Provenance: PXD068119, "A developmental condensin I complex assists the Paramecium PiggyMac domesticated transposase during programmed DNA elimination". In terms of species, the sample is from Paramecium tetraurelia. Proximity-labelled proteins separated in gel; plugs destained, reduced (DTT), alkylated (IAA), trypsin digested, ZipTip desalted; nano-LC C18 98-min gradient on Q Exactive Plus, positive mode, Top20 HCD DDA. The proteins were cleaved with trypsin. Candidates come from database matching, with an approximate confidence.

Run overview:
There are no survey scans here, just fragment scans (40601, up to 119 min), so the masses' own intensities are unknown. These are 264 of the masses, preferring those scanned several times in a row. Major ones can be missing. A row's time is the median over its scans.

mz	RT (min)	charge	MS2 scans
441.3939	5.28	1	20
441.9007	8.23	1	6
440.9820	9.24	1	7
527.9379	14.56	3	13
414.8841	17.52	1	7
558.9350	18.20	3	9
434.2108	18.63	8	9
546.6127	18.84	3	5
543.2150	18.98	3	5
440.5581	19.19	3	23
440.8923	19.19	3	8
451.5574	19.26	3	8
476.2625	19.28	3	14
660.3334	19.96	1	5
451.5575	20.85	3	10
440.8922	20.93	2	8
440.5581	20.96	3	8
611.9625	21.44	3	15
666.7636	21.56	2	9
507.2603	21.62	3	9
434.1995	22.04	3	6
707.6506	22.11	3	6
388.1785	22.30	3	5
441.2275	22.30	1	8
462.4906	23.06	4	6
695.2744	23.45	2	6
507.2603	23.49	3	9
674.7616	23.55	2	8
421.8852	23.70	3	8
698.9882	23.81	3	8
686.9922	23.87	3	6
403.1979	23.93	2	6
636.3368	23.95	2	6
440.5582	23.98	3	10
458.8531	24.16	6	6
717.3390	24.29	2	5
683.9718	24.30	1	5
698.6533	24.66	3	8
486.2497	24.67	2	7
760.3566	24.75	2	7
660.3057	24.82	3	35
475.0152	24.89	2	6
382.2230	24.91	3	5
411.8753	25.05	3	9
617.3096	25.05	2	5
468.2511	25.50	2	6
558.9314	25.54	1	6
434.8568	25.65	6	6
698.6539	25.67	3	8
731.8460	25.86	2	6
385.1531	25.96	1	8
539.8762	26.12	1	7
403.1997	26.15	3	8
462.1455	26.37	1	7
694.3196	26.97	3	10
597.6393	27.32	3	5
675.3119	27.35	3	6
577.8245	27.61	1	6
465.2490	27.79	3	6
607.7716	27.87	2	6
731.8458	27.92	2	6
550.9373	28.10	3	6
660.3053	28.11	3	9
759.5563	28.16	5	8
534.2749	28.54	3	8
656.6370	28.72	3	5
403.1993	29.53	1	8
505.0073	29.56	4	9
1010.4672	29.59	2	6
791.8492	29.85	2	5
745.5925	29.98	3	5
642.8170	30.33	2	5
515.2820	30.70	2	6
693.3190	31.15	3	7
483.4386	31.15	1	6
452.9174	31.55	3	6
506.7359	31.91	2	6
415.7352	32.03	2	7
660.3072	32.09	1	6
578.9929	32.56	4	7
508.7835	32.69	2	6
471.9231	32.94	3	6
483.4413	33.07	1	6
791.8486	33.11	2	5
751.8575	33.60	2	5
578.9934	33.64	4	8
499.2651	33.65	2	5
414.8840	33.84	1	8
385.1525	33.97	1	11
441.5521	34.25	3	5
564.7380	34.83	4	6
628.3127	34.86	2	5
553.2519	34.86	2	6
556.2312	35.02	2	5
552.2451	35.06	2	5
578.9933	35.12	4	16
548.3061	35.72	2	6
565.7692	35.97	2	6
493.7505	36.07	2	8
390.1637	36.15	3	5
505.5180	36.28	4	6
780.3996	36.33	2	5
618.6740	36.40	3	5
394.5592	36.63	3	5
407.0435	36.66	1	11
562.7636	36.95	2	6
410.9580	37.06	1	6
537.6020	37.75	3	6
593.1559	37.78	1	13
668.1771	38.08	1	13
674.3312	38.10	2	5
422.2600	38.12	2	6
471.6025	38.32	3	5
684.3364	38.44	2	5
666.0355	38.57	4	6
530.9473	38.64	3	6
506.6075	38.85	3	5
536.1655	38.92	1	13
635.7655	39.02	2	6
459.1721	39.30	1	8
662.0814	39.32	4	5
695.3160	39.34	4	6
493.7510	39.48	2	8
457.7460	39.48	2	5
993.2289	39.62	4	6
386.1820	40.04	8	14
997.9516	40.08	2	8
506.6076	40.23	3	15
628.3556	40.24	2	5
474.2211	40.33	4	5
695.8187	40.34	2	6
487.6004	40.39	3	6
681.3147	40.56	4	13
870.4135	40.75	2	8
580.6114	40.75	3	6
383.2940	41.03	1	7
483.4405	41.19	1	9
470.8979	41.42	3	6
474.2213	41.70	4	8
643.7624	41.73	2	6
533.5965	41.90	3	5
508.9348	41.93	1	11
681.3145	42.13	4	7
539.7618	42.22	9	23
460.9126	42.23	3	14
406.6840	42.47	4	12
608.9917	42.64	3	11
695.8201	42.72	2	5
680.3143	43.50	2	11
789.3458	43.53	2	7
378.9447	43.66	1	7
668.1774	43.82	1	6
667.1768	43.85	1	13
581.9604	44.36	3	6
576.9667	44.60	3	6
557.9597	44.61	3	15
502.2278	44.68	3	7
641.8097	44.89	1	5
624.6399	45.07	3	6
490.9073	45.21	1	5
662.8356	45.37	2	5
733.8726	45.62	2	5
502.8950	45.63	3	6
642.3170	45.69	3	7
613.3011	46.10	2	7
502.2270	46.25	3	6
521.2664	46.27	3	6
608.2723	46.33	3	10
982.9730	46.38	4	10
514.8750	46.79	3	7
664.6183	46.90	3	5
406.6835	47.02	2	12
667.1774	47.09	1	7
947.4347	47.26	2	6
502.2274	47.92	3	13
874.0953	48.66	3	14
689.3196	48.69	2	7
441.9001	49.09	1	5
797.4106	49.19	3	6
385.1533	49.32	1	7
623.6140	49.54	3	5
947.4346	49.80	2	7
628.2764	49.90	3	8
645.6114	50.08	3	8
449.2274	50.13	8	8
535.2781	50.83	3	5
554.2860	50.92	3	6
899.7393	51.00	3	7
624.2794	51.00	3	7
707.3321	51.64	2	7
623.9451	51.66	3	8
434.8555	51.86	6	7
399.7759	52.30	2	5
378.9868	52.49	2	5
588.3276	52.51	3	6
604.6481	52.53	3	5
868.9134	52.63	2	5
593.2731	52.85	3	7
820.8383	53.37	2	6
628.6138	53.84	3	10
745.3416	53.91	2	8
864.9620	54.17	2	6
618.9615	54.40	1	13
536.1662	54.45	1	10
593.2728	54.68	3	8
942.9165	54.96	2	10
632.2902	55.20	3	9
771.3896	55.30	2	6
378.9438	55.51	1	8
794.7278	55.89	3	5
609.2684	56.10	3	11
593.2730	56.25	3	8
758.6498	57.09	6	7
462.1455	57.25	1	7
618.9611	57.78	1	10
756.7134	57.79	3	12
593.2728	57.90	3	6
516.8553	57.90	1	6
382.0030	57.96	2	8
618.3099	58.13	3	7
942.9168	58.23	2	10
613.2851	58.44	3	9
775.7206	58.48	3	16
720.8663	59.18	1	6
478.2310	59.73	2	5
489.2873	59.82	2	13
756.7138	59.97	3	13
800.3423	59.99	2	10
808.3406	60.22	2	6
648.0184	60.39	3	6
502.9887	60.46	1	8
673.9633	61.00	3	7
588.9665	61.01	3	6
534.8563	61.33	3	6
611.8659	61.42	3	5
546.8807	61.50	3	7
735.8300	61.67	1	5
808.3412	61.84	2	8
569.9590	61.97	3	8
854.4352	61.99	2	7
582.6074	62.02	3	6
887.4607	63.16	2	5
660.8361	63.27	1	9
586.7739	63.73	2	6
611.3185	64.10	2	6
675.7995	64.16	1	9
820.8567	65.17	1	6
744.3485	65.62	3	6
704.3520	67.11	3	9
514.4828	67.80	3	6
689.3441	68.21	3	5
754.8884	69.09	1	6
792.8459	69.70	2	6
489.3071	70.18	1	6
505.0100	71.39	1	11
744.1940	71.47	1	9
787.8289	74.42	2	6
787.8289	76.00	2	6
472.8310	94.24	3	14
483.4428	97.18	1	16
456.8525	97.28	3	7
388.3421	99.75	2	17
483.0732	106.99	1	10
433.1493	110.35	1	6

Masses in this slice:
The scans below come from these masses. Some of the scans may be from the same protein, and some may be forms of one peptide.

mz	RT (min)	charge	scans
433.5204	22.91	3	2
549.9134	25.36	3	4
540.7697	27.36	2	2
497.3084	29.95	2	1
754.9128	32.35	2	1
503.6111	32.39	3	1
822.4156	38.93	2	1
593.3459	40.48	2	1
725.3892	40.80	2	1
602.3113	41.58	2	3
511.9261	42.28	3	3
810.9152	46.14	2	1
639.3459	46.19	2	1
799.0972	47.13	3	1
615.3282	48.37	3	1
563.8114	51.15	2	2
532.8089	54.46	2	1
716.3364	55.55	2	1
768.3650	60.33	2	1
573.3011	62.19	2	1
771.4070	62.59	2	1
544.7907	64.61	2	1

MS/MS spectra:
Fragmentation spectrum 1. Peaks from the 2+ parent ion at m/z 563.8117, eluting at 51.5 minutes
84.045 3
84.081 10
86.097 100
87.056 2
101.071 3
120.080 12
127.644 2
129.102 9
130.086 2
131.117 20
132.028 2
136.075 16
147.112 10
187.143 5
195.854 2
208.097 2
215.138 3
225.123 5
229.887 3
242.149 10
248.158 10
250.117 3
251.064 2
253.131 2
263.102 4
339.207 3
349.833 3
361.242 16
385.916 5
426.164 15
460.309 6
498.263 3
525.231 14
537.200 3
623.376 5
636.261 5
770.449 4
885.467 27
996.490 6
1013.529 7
Assignments: immonium L/I 86.097, y7 885.467, immonium Y 136.075, y3 361.242, internal DFY 426.164, internal DFYV 525.231, immonium F 120.080, b2 242.149, y2 248.158, immonium K-NH3 84.081, y1 147.112, y1-H2O 129.102, y8 1013.529, y8-NH3 996.490, y4 460.309, b2-NH3 225.123, y5 623.376, internal IT-CO 187.143, y6 770.449, internal DF 263.102, immonium Q 101.071, y8-H2O(2+) 498.263, immonium Q-NH3 84.045, internal IT 215.138, y1-NH3 130.086
Peptide call: IQDFYVITK
Conf.: confident, 99%
Source protein: UBC core domain-containing protein (GSPATT00031793001, A0BSP4)

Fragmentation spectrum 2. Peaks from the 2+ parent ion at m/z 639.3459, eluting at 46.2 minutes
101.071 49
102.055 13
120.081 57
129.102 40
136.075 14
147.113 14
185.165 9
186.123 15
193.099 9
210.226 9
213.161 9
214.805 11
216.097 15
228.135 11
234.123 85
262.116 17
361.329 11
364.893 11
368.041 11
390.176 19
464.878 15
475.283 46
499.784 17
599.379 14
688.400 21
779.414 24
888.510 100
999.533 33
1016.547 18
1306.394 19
Assignments: y8 888.510, a2 234.123, immonium F 120.081, immonium Q 101.071, y4 475.283, y1-H2O 129.102, y9-NH3 999.533, y6 688.400, b3 390.176, b2 262.116, y9-H2O(2+) 499.784, internal QS 216.097, y1 147.113, internal LN 228.135
Peptide call: NFQSLNVSQIK
Conf.: confident, 99%
Source protein: Uncharacterized protein (GSPATT00027614001, A0BDG9)

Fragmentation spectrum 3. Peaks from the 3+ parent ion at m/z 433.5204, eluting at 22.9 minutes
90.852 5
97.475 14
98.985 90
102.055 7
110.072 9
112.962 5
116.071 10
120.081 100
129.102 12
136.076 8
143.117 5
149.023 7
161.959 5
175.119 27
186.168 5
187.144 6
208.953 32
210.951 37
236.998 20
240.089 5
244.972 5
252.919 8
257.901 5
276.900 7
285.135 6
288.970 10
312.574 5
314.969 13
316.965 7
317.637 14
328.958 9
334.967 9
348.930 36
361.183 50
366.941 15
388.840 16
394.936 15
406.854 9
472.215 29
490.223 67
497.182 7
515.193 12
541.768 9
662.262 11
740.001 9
Assignments: immonium F 120.081, y4 490.223, y3 361.183, y4-H2O 472.215, y1 175.119, b4 515.193, b5 662.262, immonium H 110.072, b4-H2O 497.182, immonium E 102.055
Peptide call: TEHM(+15.99)FFEGER
Conf.: confident, 99%
Source protein: pyruvate, phosphate dikinase (GSPATT00012163001, A0D0P4)

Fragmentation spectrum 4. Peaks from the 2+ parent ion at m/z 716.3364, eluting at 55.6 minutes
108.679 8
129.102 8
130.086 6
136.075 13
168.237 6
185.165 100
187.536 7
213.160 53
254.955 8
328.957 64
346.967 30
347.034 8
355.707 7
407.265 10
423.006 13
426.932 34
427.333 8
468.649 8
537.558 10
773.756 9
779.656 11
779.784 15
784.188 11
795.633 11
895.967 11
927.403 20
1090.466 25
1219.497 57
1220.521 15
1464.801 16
Assignments: a2 185.165, y9 1219.497, b2 213.160, y8 1090.466, y7 927.403, immonium Y 136.075, y3 407.265, y1-H2O 129.102, y1-NH3 130.086
Peptide call: LVEYC(+57.02)C(+57.02)AEFLK
Conf.: probable, 90%
Source protein: Chromosome undetermined scaffold_33, whole genome shotgun sequence (Hsp70Pt01, Q3SD87)

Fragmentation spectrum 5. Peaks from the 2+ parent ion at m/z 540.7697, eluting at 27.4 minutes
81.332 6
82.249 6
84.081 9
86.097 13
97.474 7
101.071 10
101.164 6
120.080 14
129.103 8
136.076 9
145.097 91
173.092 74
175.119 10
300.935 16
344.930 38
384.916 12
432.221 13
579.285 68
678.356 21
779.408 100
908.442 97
Assignments: y6 779.408, y7 908.442, a2 145.097, b2 173.092, y4 579.285, y5 678.356, immonium F 120.080, y3 432.221, immonium Q 101.071, y1 175.119
Peptide call: TAETVFQER
Conf.: confident, 99%
Source protein: pyruvate, phosphate dikinase (GSPATT00012163001, A0D0P4)

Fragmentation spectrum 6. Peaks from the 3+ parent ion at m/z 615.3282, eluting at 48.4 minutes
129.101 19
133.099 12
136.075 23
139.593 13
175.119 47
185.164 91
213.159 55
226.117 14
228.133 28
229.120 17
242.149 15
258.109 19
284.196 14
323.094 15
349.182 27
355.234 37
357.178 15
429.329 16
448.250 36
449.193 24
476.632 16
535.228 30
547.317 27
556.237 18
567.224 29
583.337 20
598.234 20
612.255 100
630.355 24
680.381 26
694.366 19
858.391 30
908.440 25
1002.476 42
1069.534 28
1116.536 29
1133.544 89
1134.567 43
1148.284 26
Assignments: a2 185.164, y10 1133.544, b2 213.159, y1 175.119, b4 355.234, y4 448.250, y10-NH3 1116.536, y3 349.182, y5 547.317, y8 908.440, y6-CH4SO 630.355, b6 583.337, internal EQ 258.109, internal VE 229.120, internal AAV 242.149, internal VEQ 357.178, internal QP 226.117, b3 284.196
Peptide call: VIAAVEQPQDVM(+15.99)VVSSR
Conf.: probable, 90%
Source protein: Small ribosomal subunit protein uS2 (GSPATT00020499001, A0DUX0)

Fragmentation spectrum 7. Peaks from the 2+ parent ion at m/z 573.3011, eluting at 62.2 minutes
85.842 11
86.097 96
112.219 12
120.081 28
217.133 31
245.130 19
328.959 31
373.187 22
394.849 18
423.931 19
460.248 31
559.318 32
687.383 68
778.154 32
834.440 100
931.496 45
Assignments: y6 834.440, immonium L/I 86.097, y5 687.383, y7 931.496, y4 559.318, y3 460.248, immonium F 120.081, internal PFQ 373.187
Peptide call: VDPFQVLD(+57.02)R
Conf.: likely, 70%
Source protein: pyruvate, phosphate dikinase (GSPATT00012163001, A0D0P4), if the peptide is right

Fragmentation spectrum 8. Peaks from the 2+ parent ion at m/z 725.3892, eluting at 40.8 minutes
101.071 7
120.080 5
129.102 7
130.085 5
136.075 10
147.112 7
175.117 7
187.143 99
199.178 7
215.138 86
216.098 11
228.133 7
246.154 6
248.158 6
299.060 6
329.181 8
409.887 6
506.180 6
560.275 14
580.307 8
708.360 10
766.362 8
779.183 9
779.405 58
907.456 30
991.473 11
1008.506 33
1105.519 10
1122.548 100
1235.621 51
Assignments: y10 1122.548, a2 187.143, b2 215.138, y7 779.405, y11 1235.621, y9 1008.506, y8 907.456, y9-NH3 991.473, internal NT 216.098, y10-NH3 1105.519, y6 708.360, internal INT 329.181, y5 580.307, internal IN 228.133, immonium Q 101.071, y1-H2O 129.102, y1 147.112, y2 248.158, y1-NH3 130.085, immonium F 120.080
Peptide call: TLINTQAQNFATK
Conf.: confident, 99%
Source protein: UBC core domain-containing protein (GSPATT00031793001, A0BSP4)

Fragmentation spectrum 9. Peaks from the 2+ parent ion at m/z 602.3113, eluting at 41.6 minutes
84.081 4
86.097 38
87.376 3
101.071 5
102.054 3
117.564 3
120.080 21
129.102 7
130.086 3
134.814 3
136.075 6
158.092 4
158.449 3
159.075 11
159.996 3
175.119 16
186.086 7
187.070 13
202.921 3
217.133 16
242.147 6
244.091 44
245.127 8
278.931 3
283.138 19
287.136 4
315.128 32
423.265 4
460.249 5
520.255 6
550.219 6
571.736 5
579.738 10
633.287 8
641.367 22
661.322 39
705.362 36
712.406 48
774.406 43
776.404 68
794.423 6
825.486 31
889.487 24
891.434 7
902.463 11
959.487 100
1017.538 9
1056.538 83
Assignments: y7 776.404, y7-CH4SO 712.406, b3 244.091, immonium L/I 86.097, y6 705.362, b4 315.128, y8-CH4SO 825.486, y8 889.487, y6-CH4SO 641.367, y1 175.119, b2 187.070, a2 159.075, y10 1017.538, internal GAI 242.147, a4 287.136, y1-NH3 158.092
Peptide call: DAGAIAGM(+15.99)NVLR
Conf.: confident, 99%
Source protein: Chromosome undetermined scaffold_33, whole genome shotgun sequence (Hsp70Pt01, Q3SD87)

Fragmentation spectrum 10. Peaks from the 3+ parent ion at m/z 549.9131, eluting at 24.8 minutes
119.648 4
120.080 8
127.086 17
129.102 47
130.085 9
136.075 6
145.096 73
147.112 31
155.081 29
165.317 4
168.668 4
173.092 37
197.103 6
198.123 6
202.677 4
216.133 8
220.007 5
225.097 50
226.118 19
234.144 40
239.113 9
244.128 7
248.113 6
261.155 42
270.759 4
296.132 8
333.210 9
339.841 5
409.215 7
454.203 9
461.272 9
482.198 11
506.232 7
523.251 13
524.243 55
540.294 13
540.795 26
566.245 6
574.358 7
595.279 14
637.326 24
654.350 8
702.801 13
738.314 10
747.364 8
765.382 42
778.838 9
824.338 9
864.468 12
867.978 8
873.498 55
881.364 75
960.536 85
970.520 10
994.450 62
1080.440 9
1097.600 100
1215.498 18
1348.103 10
Assignments: y8 881.364, a2 145.096, y9 994.450, y1-H2O 129.102, y2 261.155, b2 173.092, y1 147.112, b2-H2O 155.081, b3-H2O 226.118, y13(2+) 702.801, y4 523.251, y14(2+) 738.314, y1-NH3 130.085, y7 824.338, immonium F 120.080, a3 216.133, b3 244.128
Peptide call: ATAGDTHLGGEDFDNK
Conf.: confident, 99%
Source protein: Chromosome undetermined scaffold_33, whole genome shotgun sequence (Hsp70Pt01, Q3SD87)
Probable second peptide in the scan: HSALDIQVSK (2+), giving b2 225.097, y2 234.144, b3 296.132, y3 333.210, b4 409.215, y4 461.272, b5 524.243, y5 574.358, b6 637.326, b7 765.382, y8 873.498, y9 960.536

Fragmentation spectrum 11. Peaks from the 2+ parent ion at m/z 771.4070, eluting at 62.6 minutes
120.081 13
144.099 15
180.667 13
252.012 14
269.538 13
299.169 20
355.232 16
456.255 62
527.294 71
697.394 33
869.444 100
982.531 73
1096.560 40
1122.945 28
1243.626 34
Assignments: y8 869.444, y9 982.531, y5 527.294, y4 456.255, y10 1096.560, y11 1243.626, y7 697.394, b3 299.169, immonium F 120.081
Peptide call: LGQFNLD(+57.02)GIAPSPR
Conf.: likely, 75%
Source protein: Chromosome undetermined scaffold_33, whole genome shotgun sequence (Hsp70Pt01, Q3SD87), if the peptide is right

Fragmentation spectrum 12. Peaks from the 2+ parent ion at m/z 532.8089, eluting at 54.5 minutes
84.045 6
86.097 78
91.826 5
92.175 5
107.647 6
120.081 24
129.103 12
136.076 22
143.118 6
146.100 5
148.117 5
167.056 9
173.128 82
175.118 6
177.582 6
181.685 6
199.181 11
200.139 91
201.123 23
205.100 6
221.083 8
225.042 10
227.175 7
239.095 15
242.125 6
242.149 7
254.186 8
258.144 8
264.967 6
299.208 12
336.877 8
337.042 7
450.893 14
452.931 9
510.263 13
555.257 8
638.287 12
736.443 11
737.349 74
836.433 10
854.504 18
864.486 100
Assignments: y8 864.486, a2 173.128, immonium L/I 86.097, immonium F 120.081, b2 201.123, y4 510.263, y6 736.443, internal II-CO 199.181, b3 258.144, internal GAI 242.149, internal II 227.175, y1 175.118
Peptide call: TVGAIITSFR
Conf.: probable, 95%
Source protein: UBC core domain-containing protein (GSPATT00031793001, A0BSP4)

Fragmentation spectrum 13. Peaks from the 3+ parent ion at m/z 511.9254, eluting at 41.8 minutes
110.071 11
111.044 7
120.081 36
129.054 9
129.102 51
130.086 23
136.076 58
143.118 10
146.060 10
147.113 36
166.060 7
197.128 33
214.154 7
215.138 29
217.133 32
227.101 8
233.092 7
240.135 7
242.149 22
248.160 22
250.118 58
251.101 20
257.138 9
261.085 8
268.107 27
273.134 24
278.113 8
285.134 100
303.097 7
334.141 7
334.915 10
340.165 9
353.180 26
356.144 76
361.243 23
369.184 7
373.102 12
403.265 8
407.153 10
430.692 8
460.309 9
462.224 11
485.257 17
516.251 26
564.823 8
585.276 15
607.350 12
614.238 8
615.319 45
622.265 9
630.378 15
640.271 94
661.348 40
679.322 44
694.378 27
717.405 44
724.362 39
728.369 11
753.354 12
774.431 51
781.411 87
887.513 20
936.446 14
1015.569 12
Assignments: b2 285.134, b5 640.271, y7 781.411, internal PEE 356.144, y1-H2O 129.102, immonium F 120.081, y1 147.113, y6 694.378, y3 361.243, y1-NH3 130.086, y2 248.160, y6-CH4SO 630.378, y5 607.350, b6 753.354, immonium H 110.071, a2 257.138, b5-H2O 622.265, y4 460.309, internal SM(+15.99)V 334.141
Peptide call: FHPEEISSM(+15.99)VLTK
Conf.: confident, 99%
Source protein: Chromosome undetermined scaffold_33, whole genome shotgun sequence (Hsp70Pt01, Q3SD87)
Probable second peptide in the scan: NYEIQILEEQKK (3+), giving b2 278.113, y3 403.265, b3 407.153, y5 661.348, y6 774.431, y7 887.513, y8 1015.569

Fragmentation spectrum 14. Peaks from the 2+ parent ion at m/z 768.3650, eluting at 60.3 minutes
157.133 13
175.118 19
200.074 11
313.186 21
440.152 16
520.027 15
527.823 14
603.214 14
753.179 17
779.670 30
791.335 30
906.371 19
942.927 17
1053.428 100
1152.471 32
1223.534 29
Assignments: y8 1053.428, y6 791.335, y10 1223.534, b3 313.186, y1 175.118, y7 906.371, a2 157.133
Peptide call: AIQAVFDSWNNDR
Conf.: probable, 90%
Source protein: pyruvate, phosphate dikinase (GSPATT00012163001, A0D0P4)

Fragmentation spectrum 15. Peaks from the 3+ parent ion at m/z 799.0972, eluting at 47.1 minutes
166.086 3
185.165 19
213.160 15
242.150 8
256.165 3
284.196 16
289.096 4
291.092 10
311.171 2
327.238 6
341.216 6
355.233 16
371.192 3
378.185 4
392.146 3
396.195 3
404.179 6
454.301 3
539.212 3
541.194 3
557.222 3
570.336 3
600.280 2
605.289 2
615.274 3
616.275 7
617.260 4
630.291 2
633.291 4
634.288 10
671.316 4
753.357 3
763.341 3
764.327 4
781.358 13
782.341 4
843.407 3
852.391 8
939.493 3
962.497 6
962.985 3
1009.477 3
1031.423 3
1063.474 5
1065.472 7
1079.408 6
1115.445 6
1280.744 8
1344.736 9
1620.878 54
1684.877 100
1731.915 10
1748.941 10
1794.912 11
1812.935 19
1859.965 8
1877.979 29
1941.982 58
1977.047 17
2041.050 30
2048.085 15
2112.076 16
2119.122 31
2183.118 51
Relative to scan 6, the neutral mass is about 551.31 Da heavier. The peaks in common include that scan's b2, b3 and b4. Moved by the same mass: scan 6's y10 to 1684.877 (y15 here).
Assignments: y15 1684.877, y17 1941.982, y15-CH4SO 1620.878, y20 2183.118, y20-CH4SO 2119.122, y18 2041.050, y17-CH4SO 1877.979, a2 185.165, y16 1812.935, y18-CH4SO 1977.047, b4 355.233, b3 284.196, y19 2112.076, b2 213.160, y19-CH4SO 2048.085, y16-H2O 1794.912, y16-CH4SO 1748.941, y12 1344.736, internal AAV 242.150, y12-CH4SO 1280.744, a4 327.238, b5 454.301, internal IAA 256.165, internal AAVE 371.192, y17-NH3(2+) 962.985, y5 570.336
Peptide call: VIAAVEQPQDVM(+15.99)VVSSRPIGQR
Conf.: probable, 90%
Source protein: Small ribosomal subunit protein uS2 (GSPATT00020499001, A0DUX0)

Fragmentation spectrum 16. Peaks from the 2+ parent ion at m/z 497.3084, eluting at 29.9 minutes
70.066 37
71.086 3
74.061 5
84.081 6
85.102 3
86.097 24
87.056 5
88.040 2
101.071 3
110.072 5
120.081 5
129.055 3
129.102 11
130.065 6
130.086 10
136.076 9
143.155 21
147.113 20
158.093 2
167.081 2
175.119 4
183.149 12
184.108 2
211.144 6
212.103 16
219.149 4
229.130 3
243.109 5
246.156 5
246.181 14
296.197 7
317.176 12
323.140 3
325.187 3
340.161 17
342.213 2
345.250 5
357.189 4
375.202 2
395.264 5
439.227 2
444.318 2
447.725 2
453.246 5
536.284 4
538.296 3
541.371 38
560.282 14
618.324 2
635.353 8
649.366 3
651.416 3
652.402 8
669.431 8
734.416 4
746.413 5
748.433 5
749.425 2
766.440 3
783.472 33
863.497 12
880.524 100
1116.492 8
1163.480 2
Assignments: y8 880.524, y5 541.371, immonium P 70.066, y7 783.472, immonium L/I 86.097, y1 147.113, internal PNQ 340.161, internal PN 212.103, y2 246.181, y8-NH3 863.497, a2 183.149, y1-H2O 129.102, y1-NH3 130.086, y6-NH3 652.402, internal PNQPVV 635.353, y6 669.431, internal PVV 296.197, immonium K-NH3 84.081, b2 211.144, b7 748.433, y3 345.250, internal PVVV 395.264, b4 453.246, immonium N 87.056, internal NQ 243.109, internal PNQPV 536.284, b6 649.366, b3 325.187, y7-NH3 766.440, immonium Q 101.071, internal PN-CO 184.108, internal NQPV 439.227, y4 444.318
Peptide call: LPNQPVVVK
Conf.: confident, 99%
Source protein: Chromosome undetermined scaffold_26, whole genome shotgun sequence (GSPATT00003984001, A0CSD8)

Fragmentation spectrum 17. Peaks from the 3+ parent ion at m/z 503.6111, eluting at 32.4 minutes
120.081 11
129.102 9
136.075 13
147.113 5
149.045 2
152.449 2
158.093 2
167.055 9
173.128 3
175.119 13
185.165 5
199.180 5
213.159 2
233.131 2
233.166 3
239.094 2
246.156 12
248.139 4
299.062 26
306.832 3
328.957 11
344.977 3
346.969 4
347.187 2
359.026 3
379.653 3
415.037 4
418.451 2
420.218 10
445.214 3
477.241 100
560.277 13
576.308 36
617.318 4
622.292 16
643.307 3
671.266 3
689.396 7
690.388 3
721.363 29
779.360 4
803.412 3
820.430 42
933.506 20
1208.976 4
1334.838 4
Assignments: y5 477.241, b7 820.430, y6 576.308, b6 721.363, b8 933.506, b5 622.292, y1 175.119, y4 420.218, y7 689.396, internal VL-CO 185.165, b7-NH3 803.412, y1-NH3 158.093, internal VL 213.159
Peptide call: NQIHEVVLVGGSTR
Conf.: confident, 99%
Source protein: Chromosome undetermined scaffold_33, whole genome shotgun sequence (Hsp70Pt01, Q3SD87)

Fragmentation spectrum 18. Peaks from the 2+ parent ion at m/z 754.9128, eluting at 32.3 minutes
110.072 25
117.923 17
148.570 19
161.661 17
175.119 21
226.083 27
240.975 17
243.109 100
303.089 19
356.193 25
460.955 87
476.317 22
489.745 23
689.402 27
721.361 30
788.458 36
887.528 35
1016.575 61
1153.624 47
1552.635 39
The same neutral mass as scan 17, at another charge and at about the same time. The peaks in common include scan 17's b6, y1 and y7.
Assignments: b2 243.109, y10 1016.575, y11 1153.624, y8 788.458, y9 887.528, b6 721.361, y7 689.402, b2-NH3 226.083, b3 356.193, immonium H 110.072, y1 175.119
Peptide call: NQIHEVVLVGGSTR
Conf.: confident, 99%
Source protein: Chromosome undetermined scaffold_33, whole genome shotgun sequence (Hsp70Pt01, Q3SD87)

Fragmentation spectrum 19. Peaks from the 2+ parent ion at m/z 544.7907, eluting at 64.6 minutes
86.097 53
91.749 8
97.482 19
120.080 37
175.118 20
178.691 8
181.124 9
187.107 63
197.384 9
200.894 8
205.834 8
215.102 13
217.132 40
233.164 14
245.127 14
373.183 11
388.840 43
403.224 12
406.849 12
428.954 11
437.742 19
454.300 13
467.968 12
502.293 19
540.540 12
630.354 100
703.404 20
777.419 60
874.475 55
Assignments: y5 630.354, a2 187.107, y6 777.419, y7 874.475, immonium L/I 86.097, internal PF-CO 217.132, immonium F 120.080, y1 175.118, y7(2+) 437.742, y4 502.293, internal PF 245.127, b2 215.102, internal PFQ 373.183
Peptide call: VDPFQVLDR
Conf.: confident, 99%
Source protein: pyruvate, phosphate dikinase (GSPATT00012163001, A0D0P4)

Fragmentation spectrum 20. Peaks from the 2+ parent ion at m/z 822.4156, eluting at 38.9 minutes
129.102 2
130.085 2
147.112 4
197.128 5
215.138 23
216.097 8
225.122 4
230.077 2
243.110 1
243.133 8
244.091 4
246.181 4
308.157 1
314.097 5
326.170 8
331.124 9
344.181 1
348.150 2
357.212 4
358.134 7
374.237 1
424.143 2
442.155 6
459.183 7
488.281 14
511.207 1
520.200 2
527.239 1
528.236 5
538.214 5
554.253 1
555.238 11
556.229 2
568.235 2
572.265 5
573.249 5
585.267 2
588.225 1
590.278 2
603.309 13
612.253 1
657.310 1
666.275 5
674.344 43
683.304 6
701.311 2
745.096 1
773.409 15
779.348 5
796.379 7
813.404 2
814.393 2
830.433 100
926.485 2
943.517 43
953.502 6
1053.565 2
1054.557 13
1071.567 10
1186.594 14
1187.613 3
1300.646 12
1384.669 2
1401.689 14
Assignments: y8 830.433, y6 674.344, y9 943.517, a2 215.138, y7 773.409, y13 1401.689, y4 488.281, y11 1186.594, y5 603.309, y10-NH3 1054.557, y12 1300.646, b5-H2O 555.238, y10 1071.567, internal TND 331.124, b2 243.133, internal TN 216.097, b3-H2O 326.170, internal TNDQ 459.183, b7-H2O 796.379, internal NDQ 358.134, b6-H2O 683.304, b5 573.249, y2 246.181, y1 147.112, y3-NH3 357.212, b2-H2O 225.122, internal DQ 244.091, y9-NH3 926.485, b7 814.393, b6 701.311, b5-NH3 556.229, y1-H2O 129.102, y10-H2O 1053.565, y13-NH3 1384.669, y1-NH3 130.085, prec-H2O(2+) 813.404, internal ND 230.077, y6-NH3 657.310, b3 344.181, y3 374.237, internal NQ 243.110
Peptide call: EITNDQLGVADNQVK
Conf.: confident, 99%
Source protein: Small ribosomal subunit protein uS2 (GSPATT00020499001, A0DUX0)

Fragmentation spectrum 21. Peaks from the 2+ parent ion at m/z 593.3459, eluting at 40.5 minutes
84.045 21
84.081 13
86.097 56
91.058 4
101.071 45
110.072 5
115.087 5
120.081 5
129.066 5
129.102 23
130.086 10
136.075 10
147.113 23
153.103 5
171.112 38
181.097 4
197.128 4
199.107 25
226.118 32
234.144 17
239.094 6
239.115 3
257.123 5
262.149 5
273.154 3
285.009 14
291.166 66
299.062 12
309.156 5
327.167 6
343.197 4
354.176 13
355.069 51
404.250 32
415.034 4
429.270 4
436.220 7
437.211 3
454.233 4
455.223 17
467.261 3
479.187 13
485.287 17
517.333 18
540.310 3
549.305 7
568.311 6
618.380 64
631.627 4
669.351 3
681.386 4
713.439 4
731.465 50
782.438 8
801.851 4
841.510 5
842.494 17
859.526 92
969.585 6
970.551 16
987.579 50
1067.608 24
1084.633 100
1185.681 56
Assignments: y10 1084.633, y8 859.526, y3 291.166, y6 618.380, immonium L/I 86.097, prec 1185.681, y7 731.465, y9 987.579, immonium Q 101.071, a2 171.112, internal PQ 226.118, y4 404.250, b2 199.107, y10-NH3 1067.608, y1 147.113, y1-H2O 129.102, immonium Q-NH3 84.045, y5 517.333, y9-H2O(2+) 485.287, y2 234.144, y8-NH3 842.494, b4 455.223, y9-NH3 970.551, immonium K-NH3 84.081, internal PQQ 354.176, y1-NH3 130.086, b7 782.438, b5 568.311, b3 327.167, b3-H2O 309.156, internal QQ 257.123, y8-H2O 841.510, internal QIT 343.197, b2-H2O 181.097, b6 669.351, internal PQQI 467.261, a5 540.310, y3-H2O 273.154, b4-H2O 437.211
Peptide call: TPQQITLIGSK
Conf.: confident, 99%
Source protein: pyruvate, phosphate dikinase (GSPATT00012163001, A0D0P4)

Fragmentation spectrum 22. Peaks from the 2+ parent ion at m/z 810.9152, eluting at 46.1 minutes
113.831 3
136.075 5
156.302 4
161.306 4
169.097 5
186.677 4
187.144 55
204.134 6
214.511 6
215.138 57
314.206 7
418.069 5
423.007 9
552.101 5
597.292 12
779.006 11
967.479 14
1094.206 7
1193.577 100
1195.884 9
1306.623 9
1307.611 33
Assignments: y11 1193.577, b2 215.138, a2 187.144, y12 1307.611, y9 967.479, y11(2+) 597.292, b3 314.206, y2 204.134, immonium Y 136.075
Peptide call: TLVNPETNAYNLSGK
Conf.: probable, 90%
Source protein: DNA/RNA-binding protein Alba-like domain-containing protein (GSPATT00033732001, A0BZB2)

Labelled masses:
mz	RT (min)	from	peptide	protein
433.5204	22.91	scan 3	TEHM(+15.99)FFEGER	pyruvate, phosphate dikinase (A0D0P4)
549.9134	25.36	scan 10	ATAGDTHLGGEDFDNK	Hsp70Pt01
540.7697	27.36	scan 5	TAETVFQER	pyruvate, phosphate dikinase (A0D0P4)
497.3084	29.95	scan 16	LPNQPVVVK	Chromosome undetermined scaffold_26, whole genome shotgun sequence (A0CSD8)
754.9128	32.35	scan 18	NQIHEVVLVGGSTR	Hsp70Pt01
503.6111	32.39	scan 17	NQIHEVVLVGGSTR	Hsp70Pt01
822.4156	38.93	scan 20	EITNDQLGVADNQVK	Small ribosomal subunit protein uS2 (A0DUX0)
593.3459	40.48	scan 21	TPQQITLIGSK	pyruvate, phosphate dikinase (A0D0P4)
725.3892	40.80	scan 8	TLINTQAQNFATK	UBC core domain-containing protein (A0BSP4)
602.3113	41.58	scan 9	DAGAIAGM(+15.99)NVLR	Hsp70Pt01
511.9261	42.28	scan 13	FHPEEISSM(+15.99)VLTK	Hsp70Pt01
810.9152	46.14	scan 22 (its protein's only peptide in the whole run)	TLVNPETNAYNLSGK	DNA/RNA-binding protein Alba-like domain-containing protein (A0BZB2) (rests on one peptide)
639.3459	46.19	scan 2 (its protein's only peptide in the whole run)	NFQSLNVSQIK	Uncharacterized protein (A0BDG9) (rests on one peptide)
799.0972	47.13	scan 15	VIAAVEQPQDVM(+15.99)VVSSRPIGQR	Small ribosomal subunit protein uS2 (A0DUX0)
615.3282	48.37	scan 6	VIAAVEQPQDVM(+15.99)VVSSR	Small ribosomal subunit protein uS2 (A0DUX0)
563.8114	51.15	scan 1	IQDFYVITK	UBC core domain-containing protein (A0BSP4)
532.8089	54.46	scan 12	TVGAIITSFR	UBC core domain-containing protein (A0BSP4)
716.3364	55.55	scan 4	LVEYC(+57.02)C(+57.02)AEFLK	Hsp70Pt01
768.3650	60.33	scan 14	AIQAVFDSWNNDR	pyruvate, phosphate dikinase (A0D0P4)
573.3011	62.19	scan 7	VDPFQVLD(+57.02)R (uncertain)	pyruvate, phosphate dikinase (A0D0P4), if the peptide is right
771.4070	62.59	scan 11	LGQFNLD(+57.02)GIAPSPR (uncertain)	Hsp70Pt01, if the peptide is right
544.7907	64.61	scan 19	VDPFQVLDR	pyruvate, phosphate dikinase (A0D0P4)

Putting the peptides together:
- Scans 1, 8 and 12: 3 peptides of UBC core domain-containing protein (GSPATT00031793001, A0BSP4). These scans cover residues 15-27, 583-591 and 837-846 of its 1435 residues.
- Scans 3, 5, 14, 19 and 21: 5 peptides of pyruvate, phosphate dikinase (GSPATT00012163001, A0D0P4). These scans cover residues 66-78, 146-156, 440-449, 591-599 and 664-672 of its 741 residues. Scan 7 may belong here too.
- Scans 4, 9, 10, 13, 17 and 18: 5 peptides of Chromosome undetermined scaffold_33, whole genome shotgun sequence (Hsp70Pt01, Q3SD87). These scans cover residues 115-127, 161-172, 222-248 and 330-343 of its 659 residues. Scan 11 may belong here too.
- Scans 6, 15 and 20: 3 peptides of Small ribosomal subunit protein uS2 (GSPATT00020499001, A0DUX0). These scans cover residues 57-78 and 203-217 of its 238 residues.